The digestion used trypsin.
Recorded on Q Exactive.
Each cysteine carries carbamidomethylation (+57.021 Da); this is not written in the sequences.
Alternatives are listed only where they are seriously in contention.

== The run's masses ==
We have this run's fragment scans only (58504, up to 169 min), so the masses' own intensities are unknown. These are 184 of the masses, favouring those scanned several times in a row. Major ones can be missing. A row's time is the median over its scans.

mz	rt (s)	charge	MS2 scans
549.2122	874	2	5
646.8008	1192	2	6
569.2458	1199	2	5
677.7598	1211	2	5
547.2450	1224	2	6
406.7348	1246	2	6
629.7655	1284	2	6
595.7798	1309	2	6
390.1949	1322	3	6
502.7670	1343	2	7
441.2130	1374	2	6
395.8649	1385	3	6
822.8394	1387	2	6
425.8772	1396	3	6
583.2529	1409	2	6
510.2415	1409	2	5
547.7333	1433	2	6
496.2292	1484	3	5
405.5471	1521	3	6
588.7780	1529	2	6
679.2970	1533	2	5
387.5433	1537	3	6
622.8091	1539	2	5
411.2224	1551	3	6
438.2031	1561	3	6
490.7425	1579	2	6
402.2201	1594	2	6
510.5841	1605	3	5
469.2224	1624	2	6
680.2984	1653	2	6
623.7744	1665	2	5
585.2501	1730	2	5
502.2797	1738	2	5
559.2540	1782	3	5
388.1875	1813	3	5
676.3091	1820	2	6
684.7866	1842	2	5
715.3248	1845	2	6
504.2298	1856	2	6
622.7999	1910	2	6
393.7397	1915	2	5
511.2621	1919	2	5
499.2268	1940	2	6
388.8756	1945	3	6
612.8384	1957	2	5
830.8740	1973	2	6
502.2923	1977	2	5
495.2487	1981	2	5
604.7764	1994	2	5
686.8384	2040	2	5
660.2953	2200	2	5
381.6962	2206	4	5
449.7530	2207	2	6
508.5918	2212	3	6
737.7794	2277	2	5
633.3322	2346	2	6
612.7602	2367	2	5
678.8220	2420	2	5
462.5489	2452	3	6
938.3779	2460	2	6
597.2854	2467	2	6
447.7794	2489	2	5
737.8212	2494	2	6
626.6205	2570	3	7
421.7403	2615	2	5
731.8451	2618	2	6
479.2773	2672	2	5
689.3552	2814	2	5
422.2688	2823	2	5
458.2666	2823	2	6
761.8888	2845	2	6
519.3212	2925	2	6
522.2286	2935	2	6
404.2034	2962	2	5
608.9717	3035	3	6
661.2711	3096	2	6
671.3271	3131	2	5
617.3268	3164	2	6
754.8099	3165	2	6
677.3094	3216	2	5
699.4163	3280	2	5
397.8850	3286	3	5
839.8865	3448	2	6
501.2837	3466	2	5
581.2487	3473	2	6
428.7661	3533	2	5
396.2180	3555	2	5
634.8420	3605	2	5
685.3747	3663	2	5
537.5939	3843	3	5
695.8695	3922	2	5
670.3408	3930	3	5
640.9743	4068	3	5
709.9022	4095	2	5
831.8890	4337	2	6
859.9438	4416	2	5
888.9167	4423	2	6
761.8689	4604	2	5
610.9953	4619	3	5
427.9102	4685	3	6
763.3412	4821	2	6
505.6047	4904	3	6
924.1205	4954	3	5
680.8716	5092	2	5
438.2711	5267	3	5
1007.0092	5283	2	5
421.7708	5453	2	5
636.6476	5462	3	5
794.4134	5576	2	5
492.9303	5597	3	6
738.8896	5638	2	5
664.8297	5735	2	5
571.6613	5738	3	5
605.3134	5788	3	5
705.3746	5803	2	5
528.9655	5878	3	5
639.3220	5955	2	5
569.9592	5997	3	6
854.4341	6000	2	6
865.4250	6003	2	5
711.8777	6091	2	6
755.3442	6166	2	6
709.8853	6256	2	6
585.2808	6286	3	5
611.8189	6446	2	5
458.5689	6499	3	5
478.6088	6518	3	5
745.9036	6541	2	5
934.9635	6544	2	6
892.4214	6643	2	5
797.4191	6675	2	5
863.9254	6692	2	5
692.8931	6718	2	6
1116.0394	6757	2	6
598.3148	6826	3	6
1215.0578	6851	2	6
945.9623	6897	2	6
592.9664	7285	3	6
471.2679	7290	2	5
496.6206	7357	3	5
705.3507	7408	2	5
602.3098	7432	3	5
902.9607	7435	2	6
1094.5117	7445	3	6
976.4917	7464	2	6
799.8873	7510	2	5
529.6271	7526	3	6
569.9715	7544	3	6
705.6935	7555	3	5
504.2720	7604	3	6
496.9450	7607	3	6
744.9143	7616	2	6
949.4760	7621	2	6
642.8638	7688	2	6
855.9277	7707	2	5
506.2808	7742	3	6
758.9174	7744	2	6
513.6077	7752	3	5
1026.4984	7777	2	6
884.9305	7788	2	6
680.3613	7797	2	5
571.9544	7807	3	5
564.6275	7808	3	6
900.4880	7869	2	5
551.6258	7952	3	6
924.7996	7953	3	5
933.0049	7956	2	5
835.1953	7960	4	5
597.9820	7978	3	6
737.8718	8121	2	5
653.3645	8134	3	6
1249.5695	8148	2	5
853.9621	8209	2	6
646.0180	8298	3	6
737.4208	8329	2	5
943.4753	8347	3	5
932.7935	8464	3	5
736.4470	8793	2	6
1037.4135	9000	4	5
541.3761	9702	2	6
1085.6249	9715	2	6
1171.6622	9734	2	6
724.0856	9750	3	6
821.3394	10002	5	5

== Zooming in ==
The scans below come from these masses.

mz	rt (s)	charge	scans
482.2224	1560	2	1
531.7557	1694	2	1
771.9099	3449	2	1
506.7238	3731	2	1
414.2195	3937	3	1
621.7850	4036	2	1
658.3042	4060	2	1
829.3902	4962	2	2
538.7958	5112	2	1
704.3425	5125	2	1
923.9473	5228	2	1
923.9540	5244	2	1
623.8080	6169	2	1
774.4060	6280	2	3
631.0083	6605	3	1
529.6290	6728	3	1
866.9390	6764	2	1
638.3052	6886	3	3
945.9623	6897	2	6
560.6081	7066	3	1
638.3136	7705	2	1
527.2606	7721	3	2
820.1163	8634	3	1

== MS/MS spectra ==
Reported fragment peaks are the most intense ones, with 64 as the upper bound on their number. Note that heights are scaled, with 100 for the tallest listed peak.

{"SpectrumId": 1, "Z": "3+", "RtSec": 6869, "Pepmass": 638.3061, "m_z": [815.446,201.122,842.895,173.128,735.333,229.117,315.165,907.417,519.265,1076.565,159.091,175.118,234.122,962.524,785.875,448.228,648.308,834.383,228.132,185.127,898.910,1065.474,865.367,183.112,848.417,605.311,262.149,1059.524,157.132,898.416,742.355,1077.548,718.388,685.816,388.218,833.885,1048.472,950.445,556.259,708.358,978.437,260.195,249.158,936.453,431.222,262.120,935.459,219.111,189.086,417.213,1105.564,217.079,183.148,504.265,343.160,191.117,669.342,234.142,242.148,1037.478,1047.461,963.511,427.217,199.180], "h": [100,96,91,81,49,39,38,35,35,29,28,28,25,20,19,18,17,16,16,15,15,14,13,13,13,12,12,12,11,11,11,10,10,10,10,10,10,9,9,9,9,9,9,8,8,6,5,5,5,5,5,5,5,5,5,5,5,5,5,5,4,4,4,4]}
Candidate peptides: {"VENSLNEGLSLSEAWSR and a sodium ion in place of a proton (+21.982 Da), position not fixed by the fragments": "90%"}
Explained peaks: {"175.118": "y1", "262.149": "y2", "448.228": "y3", "519.265": "y4", "648.308": "y5", "735.333": "y6", "848.417": "y7", "935.459": "y8", "1105.564": "y10", "685.816": "y12^2", "742.355": "y13^2", "785.875": "y14^2", "842.895": "y15^2", "907.417": "y16^2", "229.117": "b2", "343.160": "b3", "865.367": "b8", "978.437": "b9", "1065.474": "b10", "833.885": "y15-H2O^2", "834.383": "y15-NH3^2", "898.416": "y16-H2O^2", "898.910": "y16-NH3^2", "1047.461": "b10-H2O", "201.122": "a2", "315.165": "a3", "950.445": "a9", "1037.478": "a10", "189.086": "int SE-CO", "217.079": "int SE", "228.132": "int LN", "159.091": "imm W"}

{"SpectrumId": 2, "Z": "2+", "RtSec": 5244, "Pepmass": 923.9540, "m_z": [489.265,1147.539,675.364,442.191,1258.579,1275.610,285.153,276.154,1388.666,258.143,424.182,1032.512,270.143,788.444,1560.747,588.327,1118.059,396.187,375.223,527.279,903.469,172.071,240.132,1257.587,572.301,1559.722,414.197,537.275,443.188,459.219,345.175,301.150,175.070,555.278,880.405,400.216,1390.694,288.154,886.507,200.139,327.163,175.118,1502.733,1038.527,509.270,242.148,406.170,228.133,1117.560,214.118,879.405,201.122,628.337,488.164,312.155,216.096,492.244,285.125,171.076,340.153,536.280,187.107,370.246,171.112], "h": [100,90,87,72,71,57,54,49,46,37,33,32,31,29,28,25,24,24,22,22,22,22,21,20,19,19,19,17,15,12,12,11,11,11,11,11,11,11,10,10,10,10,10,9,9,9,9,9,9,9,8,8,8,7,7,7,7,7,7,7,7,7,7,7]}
Candidate peptides: {"SSLGNLQDEDISVNVEK": "99%"}
Explained peaks: {"276.154": "y2", "375.223": "y3", "489.265": "y4", "588.327": "y5", "675.364": "y6", "788.444": "y7", "903.469": "y8", "1032.512": "y9", "1147.539": "y10", "1275.610": "y11", "1388.666": "y12", "1502.733": "y13", "1559.722": "y14", "175.070": "b2", "288.154": "b3", "345.175": "b4", "459.219": "b5", "572.301": "b6", "258.143": "y2-H2O", "1257.587": "y11-H2O", "1258.579": "y11-NH3", "270.143": "b3-H2O", "327.163": "b4-H2O", "442.191": "b5-NH3", "555.278": "b6-NH3", "171.112": "int LG", "172.071": "int GN", "187.107": "int SV", "200.139": "int NL-CO", "201.122": "int SL", "214.118": "int VN", "228.133": "int NL", "242.148": "int LQ", "285.153": "int LGN", "301.150": "int SVN", "400.216": "int SVNV"}

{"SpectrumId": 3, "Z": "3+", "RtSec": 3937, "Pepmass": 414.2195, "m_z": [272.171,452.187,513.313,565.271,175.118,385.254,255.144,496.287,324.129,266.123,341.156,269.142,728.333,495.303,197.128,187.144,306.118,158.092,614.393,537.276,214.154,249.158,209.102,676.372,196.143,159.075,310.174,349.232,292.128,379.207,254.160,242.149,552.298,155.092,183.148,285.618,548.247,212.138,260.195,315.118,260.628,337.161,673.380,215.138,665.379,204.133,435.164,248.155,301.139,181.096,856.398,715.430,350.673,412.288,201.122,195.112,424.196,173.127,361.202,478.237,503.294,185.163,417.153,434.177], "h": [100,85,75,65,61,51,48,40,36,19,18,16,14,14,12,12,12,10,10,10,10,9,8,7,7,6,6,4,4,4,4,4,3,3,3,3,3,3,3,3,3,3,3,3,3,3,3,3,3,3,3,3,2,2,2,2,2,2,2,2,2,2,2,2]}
Candidate peptides: {"DAHQLYQIPR": "99%"}
Explained peaks: {"175.118": "y1", "272.171": "y2", "385.254": "y3", "513.313": "y4", "676.372": "y5", "324.129": "b3", "452.187": "b4", "565.271": "b5", "728.333": "b6", "856.398": "b7", "158.092": "y1-NH3", "254.160": "y2-H2O", "255.144": "y2-NH3", "495.303": "y4-H2O", "496.287": "y4-NH3", "306.118": "b3-H2O", "434.177": "b4-H2O", "435.164": "b4-NH3", "548.247": "b5-NH3", "159.075": "a2", "424.196": "a4", "537.276": "a5", "209.102": "int AH", "214.154": "int QL-CO", "242.149": "int QL", "266.123": "int HQ", "292.128": "int YQ", "337.161": "int AHQ", "379.207": "int HQL"}

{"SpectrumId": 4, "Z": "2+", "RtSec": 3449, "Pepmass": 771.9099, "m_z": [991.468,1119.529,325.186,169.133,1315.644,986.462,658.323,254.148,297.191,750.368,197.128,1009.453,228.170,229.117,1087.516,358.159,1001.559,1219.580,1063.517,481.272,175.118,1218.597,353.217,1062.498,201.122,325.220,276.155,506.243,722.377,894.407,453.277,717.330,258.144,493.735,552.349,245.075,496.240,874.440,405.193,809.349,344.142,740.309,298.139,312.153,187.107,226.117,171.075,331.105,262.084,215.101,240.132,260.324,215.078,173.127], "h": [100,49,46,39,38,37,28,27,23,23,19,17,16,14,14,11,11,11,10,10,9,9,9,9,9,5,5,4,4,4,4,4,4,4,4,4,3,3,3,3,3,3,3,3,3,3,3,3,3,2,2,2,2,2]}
Candidate peptides: {"VKPVGAPGSPFTEEK": "99%"}
Explained peaks: {"276.155": "y2", "405.193": "y3", "506.243": "y4", "750.368": "y6", "894.407": "y8", "991.468": "y9", "496.240": "y9^2", "1062.498": "y10", "1119.529": "y11", "1218.597": "y12", "1315.644": "y13", "658.323": "y13^2", "722.377": "y14^2", "228.170": "b2", "325.220": "b3", "552.349": "b6", "258.144": "y2-H2O", "169.133": "int PV-CO", "197.128": "int PV", "226.117": "int GAP", "254.148": "int PVG", "325.186": "int PVGA"}

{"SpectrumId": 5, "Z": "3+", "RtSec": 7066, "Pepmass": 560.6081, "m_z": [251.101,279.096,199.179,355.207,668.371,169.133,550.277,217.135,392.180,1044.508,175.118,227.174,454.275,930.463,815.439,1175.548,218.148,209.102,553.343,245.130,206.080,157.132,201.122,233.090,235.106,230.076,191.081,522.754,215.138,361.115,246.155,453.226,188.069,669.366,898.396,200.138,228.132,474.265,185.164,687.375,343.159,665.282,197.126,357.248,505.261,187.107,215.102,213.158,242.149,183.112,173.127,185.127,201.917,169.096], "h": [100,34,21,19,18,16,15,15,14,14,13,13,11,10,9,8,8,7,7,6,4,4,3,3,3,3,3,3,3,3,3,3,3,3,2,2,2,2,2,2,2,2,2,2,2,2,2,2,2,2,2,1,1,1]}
Candidate peptides: {"DYLLMNDFDVVHAK": "99%"}
Explained peaks: {"218.148": "y2", "355.207": "y3", "454.275": "y4", "553.343": "y5", "668.371": "y6", "815.439": "y7", "930.463": "y8", "1044.508": "y9", "522.754": "y9^2", "1175.548": "y10", "279.096": "b2", "392.180": "b3", "505.261": "b4", "200.138": "y2-H2O", "201.122": "y2-NH3", "251.101": "a2", "187.107": "int DV-CO", "199.179": "int LL-CO", "209.102": "int HA", "215.102": "int DV", "217.135": "int LM-CO", "227.174": "int LL", "230.076": "int ND", "245.130": "int LM", "361.115": "int MND"}

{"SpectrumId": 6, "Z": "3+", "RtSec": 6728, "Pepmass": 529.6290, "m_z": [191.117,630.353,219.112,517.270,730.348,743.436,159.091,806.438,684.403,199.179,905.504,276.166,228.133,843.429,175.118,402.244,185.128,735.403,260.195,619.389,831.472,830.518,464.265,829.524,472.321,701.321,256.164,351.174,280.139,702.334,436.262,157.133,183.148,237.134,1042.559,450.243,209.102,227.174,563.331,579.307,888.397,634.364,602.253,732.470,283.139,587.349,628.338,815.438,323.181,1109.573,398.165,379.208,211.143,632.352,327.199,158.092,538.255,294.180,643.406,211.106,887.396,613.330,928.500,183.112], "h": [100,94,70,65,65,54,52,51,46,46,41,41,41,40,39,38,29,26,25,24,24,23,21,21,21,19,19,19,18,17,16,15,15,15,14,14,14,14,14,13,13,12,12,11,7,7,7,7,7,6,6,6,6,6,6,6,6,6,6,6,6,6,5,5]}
Candidate peptides: {"KPGQDGFIILDNLR at M+1": "90%"}
Explained peaks: {"175.118": "y1", "402.244": "y3", "517.270": "y4", "630.353": "y5", "743.436": "y6", "730.348": "b7", "843.429": "b8", "158.092": "y1-NH3", "613.330": "y5-NH3", "283.139": "b6-H2O^2", "815.438": "a8", "398.165": "int PGQD", "602.253": "int PGQDGF"}

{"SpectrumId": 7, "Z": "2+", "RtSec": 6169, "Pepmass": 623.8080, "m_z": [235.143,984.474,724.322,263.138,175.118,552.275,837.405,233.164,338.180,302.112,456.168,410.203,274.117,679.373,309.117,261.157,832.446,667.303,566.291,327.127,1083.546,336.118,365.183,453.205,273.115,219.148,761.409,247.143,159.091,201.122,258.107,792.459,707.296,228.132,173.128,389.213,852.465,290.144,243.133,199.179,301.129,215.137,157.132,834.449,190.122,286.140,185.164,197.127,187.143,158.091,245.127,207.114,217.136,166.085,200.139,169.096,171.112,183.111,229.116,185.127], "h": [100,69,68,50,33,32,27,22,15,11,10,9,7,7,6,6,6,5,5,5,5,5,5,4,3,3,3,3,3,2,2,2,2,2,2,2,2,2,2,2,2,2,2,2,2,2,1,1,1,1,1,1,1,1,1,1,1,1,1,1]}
Candidate peptides: {"YVFLGDYVDR": "99%"}
Explained peaks: {"175.118": "y1", "290.144": "y2", "389.213": "y3", "552.275": "y4", "667.303": "y5", "724.322": "y6", "837.405": "y7", "984.474": "y8", "1083.546": "y9", "263.138": "b2", "410.203": "b3", "158.091": "y1-NH3", "273.115": "y2-NH3", "707.296": "y6-NH3", "245.127": "b2-H2O", "235.143": "a2", "171.112": "int LG", "219.148": "int VF-CO", "233.164": "int FL-CO", "247.143": "int VF", "261.157": "int FL", "286.140": "int LGD", "336.118": "int GDY"}

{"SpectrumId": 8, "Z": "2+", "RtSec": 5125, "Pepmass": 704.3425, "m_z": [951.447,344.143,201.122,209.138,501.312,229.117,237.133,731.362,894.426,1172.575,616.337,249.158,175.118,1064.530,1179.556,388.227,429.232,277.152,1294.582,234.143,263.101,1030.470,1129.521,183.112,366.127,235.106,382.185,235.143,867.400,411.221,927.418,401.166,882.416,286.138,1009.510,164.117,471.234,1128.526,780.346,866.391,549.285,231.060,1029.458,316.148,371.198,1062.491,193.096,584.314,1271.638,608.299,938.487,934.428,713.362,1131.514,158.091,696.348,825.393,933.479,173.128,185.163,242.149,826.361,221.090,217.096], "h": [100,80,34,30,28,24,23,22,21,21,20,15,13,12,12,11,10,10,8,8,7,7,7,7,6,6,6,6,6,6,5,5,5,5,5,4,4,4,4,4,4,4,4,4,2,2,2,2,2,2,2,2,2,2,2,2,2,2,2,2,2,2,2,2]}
Candidate peptides: unassigned

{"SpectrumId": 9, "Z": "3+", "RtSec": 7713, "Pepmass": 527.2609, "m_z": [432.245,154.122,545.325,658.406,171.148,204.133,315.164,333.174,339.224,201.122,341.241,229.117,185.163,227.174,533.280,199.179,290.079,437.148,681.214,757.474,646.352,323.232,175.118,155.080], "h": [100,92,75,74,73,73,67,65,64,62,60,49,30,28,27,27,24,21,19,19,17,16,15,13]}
Candidate peptides: {"CEFEDAAVLLVEGK": "99%"}
Explained peaks: {"204.133": "y2", "333.174": "y3", "432.245": "y4", "545.325": "y5", "658.406": "y6", "757.474": "y7", "290.079": "b2", "437.148": "b3", "681.214": "b5", "315.164": "y3-H2O", "199.179": "int LL-CO", "201.122": "int VE-CO", "227.174": "int LL", "229.117": "int VE"}

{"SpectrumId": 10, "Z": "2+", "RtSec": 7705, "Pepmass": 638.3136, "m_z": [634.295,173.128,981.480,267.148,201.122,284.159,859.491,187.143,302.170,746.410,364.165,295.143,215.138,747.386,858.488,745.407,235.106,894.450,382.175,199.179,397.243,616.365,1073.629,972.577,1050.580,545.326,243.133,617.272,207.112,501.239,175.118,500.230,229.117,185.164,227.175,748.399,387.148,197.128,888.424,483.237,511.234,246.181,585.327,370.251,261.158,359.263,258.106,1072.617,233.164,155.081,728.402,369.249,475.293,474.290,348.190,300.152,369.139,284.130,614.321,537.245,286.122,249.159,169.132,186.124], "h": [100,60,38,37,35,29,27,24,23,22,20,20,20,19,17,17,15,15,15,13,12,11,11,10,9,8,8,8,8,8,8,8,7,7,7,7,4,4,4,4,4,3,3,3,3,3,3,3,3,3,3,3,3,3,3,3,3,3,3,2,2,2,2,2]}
Candidate peptides: {"FFSFIPGMSSR": "99%"}
Explained peaks: {"175.118": "y1", "537.245": "y5", "634.295": "y6", "747.386": "y7", "894.450": "y8", "981.480": "y9", "295.143": "b2", "382.175": "b3", "617.272": "y6-NH3", "364.165": "b3-H2O", "511.234": "b4-H2O", "267.148": "a2", "286.122": "int PGM", "348.190": "int SFI"}

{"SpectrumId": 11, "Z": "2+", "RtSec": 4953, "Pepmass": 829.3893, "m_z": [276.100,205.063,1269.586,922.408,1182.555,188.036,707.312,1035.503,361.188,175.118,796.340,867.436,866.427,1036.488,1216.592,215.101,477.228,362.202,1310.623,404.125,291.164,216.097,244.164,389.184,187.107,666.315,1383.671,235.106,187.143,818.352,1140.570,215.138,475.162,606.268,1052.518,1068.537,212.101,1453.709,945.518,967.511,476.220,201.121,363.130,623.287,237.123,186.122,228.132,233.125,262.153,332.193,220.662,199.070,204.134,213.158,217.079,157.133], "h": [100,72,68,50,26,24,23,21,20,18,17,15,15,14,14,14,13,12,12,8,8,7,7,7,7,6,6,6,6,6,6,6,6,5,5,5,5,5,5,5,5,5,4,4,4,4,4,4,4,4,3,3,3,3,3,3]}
Candidate peptides: {"GM[+15.9949]AISFISTTEDPSGK at M+1": "90%"}
Explained peaks: {"204.134": "y2", "291.164": "y3", "205.063": "b2", "276.100": "b3", "389.184": "b4", "476.220": "b5", "623.287": "b6", "1269.586": "b12", "186.122": "y2-H2O", "187.107": "y2-NH3", "212.101": "b3-CH4SO", "361.188": "a4"}

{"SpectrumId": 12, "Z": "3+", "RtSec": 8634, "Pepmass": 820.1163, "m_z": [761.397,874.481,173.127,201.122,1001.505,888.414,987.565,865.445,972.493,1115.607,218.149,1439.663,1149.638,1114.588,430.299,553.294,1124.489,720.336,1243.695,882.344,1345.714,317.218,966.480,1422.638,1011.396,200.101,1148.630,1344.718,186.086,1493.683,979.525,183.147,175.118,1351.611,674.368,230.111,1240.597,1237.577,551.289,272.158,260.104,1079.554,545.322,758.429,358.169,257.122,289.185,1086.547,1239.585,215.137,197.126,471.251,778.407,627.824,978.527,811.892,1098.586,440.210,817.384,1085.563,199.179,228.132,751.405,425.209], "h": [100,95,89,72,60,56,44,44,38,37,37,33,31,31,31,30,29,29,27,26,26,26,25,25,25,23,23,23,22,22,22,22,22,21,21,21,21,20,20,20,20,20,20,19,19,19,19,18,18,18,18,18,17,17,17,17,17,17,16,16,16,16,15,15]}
Candidate peptides: {"MDPIQTSVVDINRLISEDIGLK at M+2": "85%", "something else": "15%"}
Explained peaks: {"317.218": "y3", "430.299": "y4", "545.322": "y5", "674.368": "y6", "761.397": "y7", "874.481": "y8", "987.565": "y9"}

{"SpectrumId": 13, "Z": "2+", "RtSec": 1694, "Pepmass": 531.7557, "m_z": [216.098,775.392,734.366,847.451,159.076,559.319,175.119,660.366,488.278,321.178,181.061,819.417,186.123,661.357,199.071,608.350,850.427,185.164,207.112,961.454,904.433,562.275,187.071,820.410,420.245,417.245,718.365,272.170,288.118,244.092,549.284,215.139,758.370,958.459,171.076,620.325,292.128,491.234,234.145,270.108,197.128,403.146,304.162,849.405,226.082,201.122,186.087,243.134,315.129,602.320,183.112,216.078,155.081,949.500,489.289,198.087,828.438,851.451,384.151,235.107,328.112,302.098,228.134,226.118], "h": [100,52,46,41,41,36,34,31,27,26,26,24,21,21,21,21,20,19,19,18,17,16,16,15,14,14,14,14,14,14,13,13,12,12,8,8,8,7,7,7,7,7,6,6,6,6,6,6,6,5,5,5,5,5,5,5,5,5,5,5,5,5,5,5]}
Candidate peptides: {"TGEDTAAIER": "99%"}
Explained peaks: {"175.119": "y1", "304.162": "y2", "417.245": "y3", "488.278": "y4", "559.319": "y5", "660.366": "y6", "775.392": "y7", "904.433": "y8", "961.454": "y9", "159.076": "b2", "288.118": "b3", "403.146": "b4", "758.370": "y7-NH3", "270.108": "b3-H2O", "302.098": "int GED"}

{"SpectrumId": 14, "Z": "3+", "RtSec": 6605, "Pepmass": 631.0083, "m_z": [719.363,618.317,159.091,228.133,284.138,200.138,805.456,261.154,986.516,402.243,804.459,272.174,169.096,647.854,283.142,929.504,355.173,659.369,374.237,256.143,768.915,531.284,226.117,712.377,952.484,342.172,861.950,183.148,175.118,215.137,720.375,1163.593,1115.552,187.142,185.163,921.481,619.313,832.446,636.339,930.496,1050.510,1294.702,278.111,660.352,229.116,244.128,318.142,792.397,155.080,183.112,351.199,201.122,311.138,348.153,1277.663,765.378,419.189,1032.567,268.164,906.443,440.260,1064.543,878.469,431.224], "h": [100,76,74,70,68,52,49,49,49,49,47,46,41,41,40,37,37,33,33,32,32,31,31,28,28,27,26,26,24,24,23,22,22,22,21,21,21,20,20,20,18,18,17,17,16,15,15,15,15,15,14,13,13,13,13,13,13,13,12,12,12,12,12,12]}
Candidate peptides: {"APWIEPLRGPN[+0.9840]GLDLNK": "80%", "something else": "20%"}
Explained peaks: {"261.154": "y2", "374.237": "y3", "659.369": "y6", "1294.702": "y12", "647.854": "y12^2", "712.377": "y13^2", "768.915": "y14^2", "861.950": "y15^2", "169.096": "b2", "355.173": "b3", "244.128": "y2-NH3", "636.339": "int PLRGPN[+0.9840]", "159.091": "imm W"}

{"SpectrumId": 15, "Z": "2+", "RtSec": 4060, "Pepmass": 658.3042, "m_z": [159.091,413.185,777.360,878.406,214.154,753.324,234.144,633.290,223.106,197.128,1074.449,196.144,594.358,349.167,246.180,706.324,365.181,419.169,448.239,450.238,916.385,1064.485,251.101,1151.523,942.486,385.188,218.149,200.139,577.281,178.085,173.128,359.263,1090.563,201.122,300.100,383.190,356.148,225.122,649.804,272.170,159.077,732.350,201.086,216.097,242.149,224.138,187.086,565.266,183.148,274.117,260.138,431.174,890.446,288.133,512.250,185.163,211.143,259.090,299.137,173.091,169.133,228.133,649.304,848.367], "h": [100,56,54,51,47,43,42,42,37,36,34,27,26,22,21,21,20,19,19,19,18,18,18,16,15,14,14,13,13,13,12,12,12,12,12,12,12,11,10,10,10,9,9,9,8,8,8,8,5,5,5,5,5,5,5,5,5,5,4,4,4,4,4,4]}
Candidate peptides: {"YSWTAEEVDSK at M+1": "90%"}
Explained peaks: {"234.144": "y2", "349.167": "y3", "448.239": "y4", "577.281": "y5", "706.324": "y6", "777.360": "y7", "878.406": "y8", "1064.485": "y9", "1151.523": "y10", "251.101": "b2", "419.169": "b3-H2O", "223.106": "a2", "431.174": "int TAEE", "159.091": "imm W"}

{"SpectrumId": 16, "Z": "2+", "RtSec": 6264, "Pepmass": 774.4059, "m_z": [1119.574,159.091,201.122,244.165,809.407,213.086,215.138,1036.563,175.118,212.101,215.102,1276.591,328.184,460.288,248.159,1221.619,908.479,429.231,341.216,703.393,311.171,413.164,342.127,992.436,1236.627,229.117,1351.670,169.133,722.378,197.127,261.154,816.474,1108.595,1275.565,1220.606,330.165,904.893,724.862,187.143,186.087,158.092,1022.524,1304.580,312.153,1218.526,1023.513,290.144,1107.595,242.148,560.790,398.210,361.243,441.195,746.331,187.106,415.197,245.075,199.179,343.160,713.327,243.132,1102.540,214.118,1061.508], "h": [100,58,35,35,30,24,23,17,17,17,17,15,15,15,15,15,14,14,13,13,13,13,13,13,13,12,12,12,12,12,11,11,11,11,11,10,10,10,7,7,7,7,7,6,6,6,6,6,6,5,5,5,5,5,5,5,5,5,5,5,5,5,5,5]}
Candidate peptides: {"VPDEAGYINEVLTK": "90%"}
Explained peaks: {"248.159": "y2", "361.243": "y3", "703.393": "y6", "816.474": "y7", "1036.563": "y9", "1107.595": "y10", "1236.627": "y11", "1351.670": "y12", "724.862": "y13^2", "197.127": "b2", "312.153": "b3", "441.195": "b4", "169.133": "a2"}

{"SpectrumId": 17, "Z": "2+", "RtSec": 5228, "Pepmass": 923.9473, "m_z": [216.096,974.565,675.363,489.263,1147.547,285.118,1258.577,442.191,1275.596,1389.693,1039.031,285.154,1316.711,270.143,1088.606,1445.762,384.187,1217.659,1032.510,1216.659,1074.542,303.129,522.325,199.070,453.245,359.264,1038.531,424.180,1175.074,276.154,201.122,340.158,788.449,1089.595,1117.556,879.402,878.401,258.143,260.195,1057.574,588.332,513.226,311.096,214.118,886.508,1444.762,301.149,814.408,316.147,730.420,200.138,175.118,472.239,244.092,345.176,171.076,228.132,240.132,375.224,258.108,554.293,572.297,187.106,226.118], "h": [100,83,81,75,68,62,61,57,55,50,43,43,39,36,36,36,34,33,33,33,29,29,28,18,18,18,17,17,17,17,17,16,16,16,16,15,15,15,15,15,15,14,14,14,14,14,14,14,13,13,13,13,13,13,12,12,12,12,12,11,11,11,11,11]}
The same precursor as scan 2 and at about the same time. The peaks in common include scan 2's y3, y4, y5, y6, y7, y9, y10 and y11.
Candidate peptides: {"SSLGNLQDEDISVNVEK": "90%"}
Explained peaks: {"276.154": "y2", "375.224": "y3", "489.263": "y4", "588.332": "y5", "675.363": "y6", "788.449": "y7", "1032.510": "y9", "1147.547": "y10", "1275.596": "y11", "345.176": "b4", "572.297": "b6", "258.143": "y2-H2O", "472.239": "y4-NH3", "1258.577": "y11-NH3", "270.143": "b3-H2O", "442.191": "b5-NH3", "554.293": "b6-H2O", "285.154": "int LGN", "301.149": "int SVN", "316.147": "int DIS"}

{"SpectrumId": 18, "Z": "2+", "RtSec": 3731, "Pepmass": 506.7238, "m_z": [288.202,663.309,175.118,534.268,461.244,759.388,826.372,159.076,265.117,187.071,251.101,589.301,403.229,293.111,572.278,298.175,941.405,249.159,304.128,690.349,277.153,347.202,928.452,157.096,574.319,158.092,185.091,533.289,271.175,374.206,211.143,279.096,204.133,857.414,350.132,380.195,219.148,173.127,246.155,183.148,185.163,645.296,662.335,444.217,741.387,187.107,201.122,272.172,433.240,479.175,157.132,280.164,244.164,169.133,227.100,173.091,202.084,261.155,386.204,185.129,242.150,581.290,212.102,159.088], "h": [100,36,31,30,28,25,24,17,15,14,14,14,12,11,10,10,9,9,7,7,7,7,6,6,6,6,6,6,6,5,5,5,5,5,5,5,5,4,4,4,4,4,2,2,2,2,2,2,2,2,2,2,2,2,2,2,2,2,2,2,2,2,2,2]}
Candidate peptides: {"ADYEMDIR": "99%"}
Explained peaks: {"175.118": "y1", "288.202": "y2", "403.229": "y3", "534.268": "y4", "663.309": "y5", "826.372": "y6", "941.405": "y7", "187.071": "b2", "350.132": "b3", "479.175": "b4", "158.092": "y1-NH3", "271.175": "y2-NH3", "386.204": "y3-NH3", "645.296": "y5-H2O", "159.076": "a2", "251.101": "int DY-CO", "265.117": "int YE-CO", "279.096": "int DY", "293.111": "int YE"}

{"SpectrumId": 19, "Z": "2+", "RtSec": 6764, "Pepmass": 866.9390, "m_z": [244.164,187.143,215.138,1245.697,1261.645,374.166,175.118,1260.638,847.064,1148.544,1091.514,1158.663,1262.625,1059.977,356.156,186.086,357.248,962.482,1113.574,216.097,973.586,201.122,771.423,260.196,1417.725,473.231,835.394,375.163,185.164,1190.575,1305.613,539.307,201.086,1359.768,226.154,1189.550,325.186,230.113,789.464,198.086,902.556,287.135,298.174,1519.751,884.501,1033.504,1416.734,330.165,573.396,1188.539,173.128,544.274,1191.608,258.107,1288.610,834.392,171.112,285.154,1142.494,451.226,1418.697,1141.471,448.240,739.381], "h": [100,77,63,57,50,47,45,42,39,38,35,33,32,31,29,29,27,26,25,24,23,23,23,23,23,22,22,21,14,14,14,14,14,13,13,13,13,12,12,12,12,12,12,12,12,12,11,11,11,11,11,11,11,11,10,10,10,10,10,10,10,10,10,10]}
Candidate peptides: {"TSQGVFNDLGEEVLPK": "99%"}
Explained peaks: {"244.164": "y2", "357.248": "y3", "771.423": "y7", "884.501": "y8", "1113.574": "y10", "1260.638": "y11", "1416.734": "y13", "374.166": "b4", "473.231": "b5", "226.154": "y2-H2O", "356.156": "b4-H2O", "285.154": "int QGV", "1261.645": "y11 iso1"}

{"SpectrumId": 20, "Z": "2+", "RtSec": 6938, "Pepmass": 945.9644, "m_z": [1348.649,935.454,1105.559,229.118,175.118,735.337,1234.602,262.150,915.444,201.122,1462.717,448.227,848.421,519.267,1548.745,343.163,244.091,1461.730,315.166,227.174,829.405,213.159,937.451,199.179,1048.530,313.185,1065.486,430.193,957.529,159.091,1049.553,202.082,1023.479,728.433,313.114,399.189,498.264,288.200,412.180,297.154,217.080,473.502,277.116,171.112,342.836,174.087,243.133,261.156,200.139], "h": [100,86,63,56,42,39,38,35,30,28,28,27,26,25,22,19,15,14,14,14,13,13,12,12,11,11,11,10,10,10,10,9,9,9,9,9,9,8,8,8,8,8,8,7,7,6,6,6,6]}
Against scan 1, this peptide measures about 21.98 Da lighter. Shared peaks include that scan's y1, y2, y3, y4, y6, y7, y8 and y10.
Candidate peptides: {"VENSLNEGLSLSEAWSR": "99%"}
Explained peaks: {"175.118": "y1", "262.150": "y2", "448.227": "y3", "519.267": "y4", "735.337": "y6", "848.421": "y7", "935.454": "y8", "1048.530": "y9", "1105.559": "y10", "1234.602": "y11", "1348.649": "y12", "1461.730": "y13", "1548.745": "y14", "229.118": "b2", "343.163": "b3", "430.193": "b4", "412.180": "b4-H2O", "201.122": "a2", "315.166": "a3", "937.451": "precursor-NH3^2", "171.112": "int GL", "174.087": "int NS-CO", "202.082": "int NS", "217.080": "int SE", "244.091": "int EN", "159.091": "imm W"}

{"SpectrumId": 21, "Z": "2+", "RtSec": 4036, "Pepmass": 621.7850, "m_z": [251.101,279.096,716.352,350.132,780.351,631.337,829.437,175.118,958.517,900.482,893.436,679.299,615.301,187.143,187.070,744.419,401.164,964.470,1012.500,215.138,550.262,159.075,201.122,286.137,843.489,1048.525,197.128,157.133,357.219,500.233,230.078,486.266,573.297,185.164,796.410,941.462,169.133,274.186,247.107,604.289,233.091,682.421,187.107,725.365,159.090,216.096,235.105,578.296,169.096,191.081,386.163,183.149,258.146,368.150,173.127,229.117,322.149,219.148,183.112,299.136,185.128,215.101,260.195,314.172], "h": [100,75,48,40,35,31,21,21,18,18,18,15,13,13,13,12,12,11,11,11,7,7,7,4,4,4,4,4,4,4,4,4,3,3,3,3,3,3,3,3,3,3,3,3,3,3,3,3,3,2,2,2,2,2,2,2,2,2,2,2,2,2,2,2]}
Candidate peptides: {"DYALTEEVM[+15.9949]R": "99%"}
Explained peaks: {"175.118": "y1", "322.149": "y2", "550.262": "y4", "679.299": "y5", "780.351": "y6", "893.436": "y7", "964.470": "y8", "279.096": "b2", "350.132": "b3", "357.219": "y3-CH4SO", "486.266": "y4-CH4SO", "615.301": "y5-CH4SO", "716.352": "y6-CH4SO", "829.437": "y7-CH4SO", "251.101": "a2", "157.133": "int AL-CO", "185.128": "int AL", "187.143": "int LT-CO", "197.128": "int LT-H2O", "201.122": "int EV-CO", "215.138": "int LT", "229.117": "int EV", "235.105": "int YA"}

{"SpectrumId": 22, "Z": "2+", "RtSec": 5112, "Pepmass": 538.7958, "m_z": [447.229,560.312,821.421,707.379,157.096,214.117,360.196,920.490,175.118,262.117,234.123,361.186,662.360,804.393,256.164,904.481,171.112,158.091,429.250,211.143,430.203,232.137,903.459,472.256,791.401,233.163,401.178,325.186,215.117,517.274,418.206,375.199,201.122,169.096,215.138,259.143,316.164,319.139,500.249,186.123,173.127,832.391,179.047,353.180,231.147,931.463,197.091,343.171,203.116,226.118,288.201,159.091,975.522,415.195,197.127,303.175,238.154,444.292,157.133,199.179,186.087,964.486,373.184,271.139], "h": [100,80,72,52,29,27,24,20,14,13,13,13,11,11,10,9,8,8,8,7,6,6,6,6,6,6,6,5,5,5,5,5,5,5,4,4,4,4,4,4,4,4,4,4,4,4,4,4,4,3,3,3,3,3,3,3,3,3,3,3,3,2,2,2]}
Candidate peptides: {"GVVNFISGAGR": "99%"}
Explained peaks: {"175.118": "y1", "232.137": "y2", "303.175": "y3", "360.196": "y4", "447.229": "y5", "560.312": "y6", "707.379": "y7", "821.421": "y8", "920.490": "y9", "157.096": "b2", "256.164": "b3", "517.274": "b5", "158.091": "y1-NH3", "343.171": "y4-NH3", "430.203": "y5-NH3", "804.393": "y8-NH3", "903.459": "y9-NH3", "238.154": "b3-H2O", "353.180": "b4-NH3", "500.249": "b5-NH3", "173.127": "int IS-CO", "186.087": "int GAG", "186.123": "int VN-CO", "201.122": "int IS", "214.117": "int VN", "234.123": "int NF-CO", "262.117": "int NF", "361.186": "int VNF", "375.199": "int NFI"}

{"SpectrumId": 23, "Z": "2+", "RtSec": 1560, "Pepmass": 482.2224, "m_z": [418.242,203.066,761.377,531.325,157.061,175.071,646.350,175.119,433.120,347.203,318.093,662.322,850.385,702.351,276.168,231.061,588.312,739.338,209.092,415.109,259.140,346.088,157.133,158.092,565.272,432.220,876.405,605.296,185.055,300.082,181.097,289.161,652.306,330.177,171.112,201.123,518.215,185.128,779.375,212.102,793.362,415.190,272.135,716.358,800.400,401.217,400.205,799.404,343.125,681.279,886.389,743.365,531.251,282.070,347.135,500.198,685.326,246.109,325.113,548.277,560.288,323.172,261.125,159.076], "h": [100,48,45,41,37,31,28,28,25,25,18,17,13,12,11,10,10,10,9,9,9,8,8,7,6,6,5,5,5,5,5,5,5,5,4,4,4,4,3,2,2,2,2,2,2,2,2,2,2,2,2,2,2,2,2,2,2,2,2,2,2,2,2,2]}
Candidate peptides: {"SDDDIAATR": "99%"}
Explained peaks: {"175.119": "y1", "276.168": "y2", "347.203": "y3", "418.242": "y4", "531.325": "y5", "646.350": "y6", "761.377": "y7", "876.405": "y8", "203.066": "b2", "318.093": "b3", "433.120": "b4", "158.092": "y1-NH3", "259.140": "y2-NH3", "330.177": "y3-NH3", "401.217": "y4-NH3", "743.365": "y7-H2O", "185.055": "b2-H2O", "300.082": "b3-H2O", "415.109": "b4-H2O", "175.071": "a2", "157.133": "int IA-CO", "185.128": "int IA", "231.061": "int DD", "346.088": "int DDD"}

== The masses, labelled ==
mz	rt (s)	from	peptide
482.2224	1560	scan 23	SDDDIAATR
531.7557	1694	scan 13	TGEDTAAIER
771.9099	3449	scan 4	VKPVGAPGSPFTEEK
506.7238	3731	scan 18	ADYEMDIR
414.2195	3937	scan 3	DAHQLYQIPR
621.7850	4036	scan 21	DYALTEEVM[+15.9949]R
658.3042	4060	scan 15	YSWTAEEVDSK at M+1
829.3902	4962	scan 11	GM[+15.9949]AISFISTTEDPSGK at M+1
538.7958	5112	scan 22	GVVNFISGAGR
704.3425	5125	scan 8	not assigned
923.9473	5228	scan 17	SSLGNLQDEDISVNVEK
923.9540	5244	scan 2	SSLGNLQDEDISVNVEK
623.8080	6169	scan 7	YVFLGDYVDR
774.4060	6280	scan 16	VPDEAGYINEVLTK
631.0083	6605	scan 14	APWIEPLRGPN[+0.9840]GLDLNK (uncertain)
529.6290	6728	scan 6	KPGQDGFIILDNLR at M+1
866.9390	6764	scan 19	TSQGVFNDLGEEVLPK
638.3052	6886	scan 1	VENSLNEGLSLSEAWSR and a sodium ion in place of a proton (+21.982 Da), position not fixed by the fragments
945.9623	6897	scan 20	VENSLNEGLSLSEAWSR
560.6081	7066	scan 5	DYLLMNDFDVVHAK
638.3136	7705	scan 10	FFSFIPGMSSR
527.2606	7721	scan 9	CEFEDAAVLLVEGK
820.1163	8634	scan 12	MDPIQTSVVDINRLISEDIGLK at M+2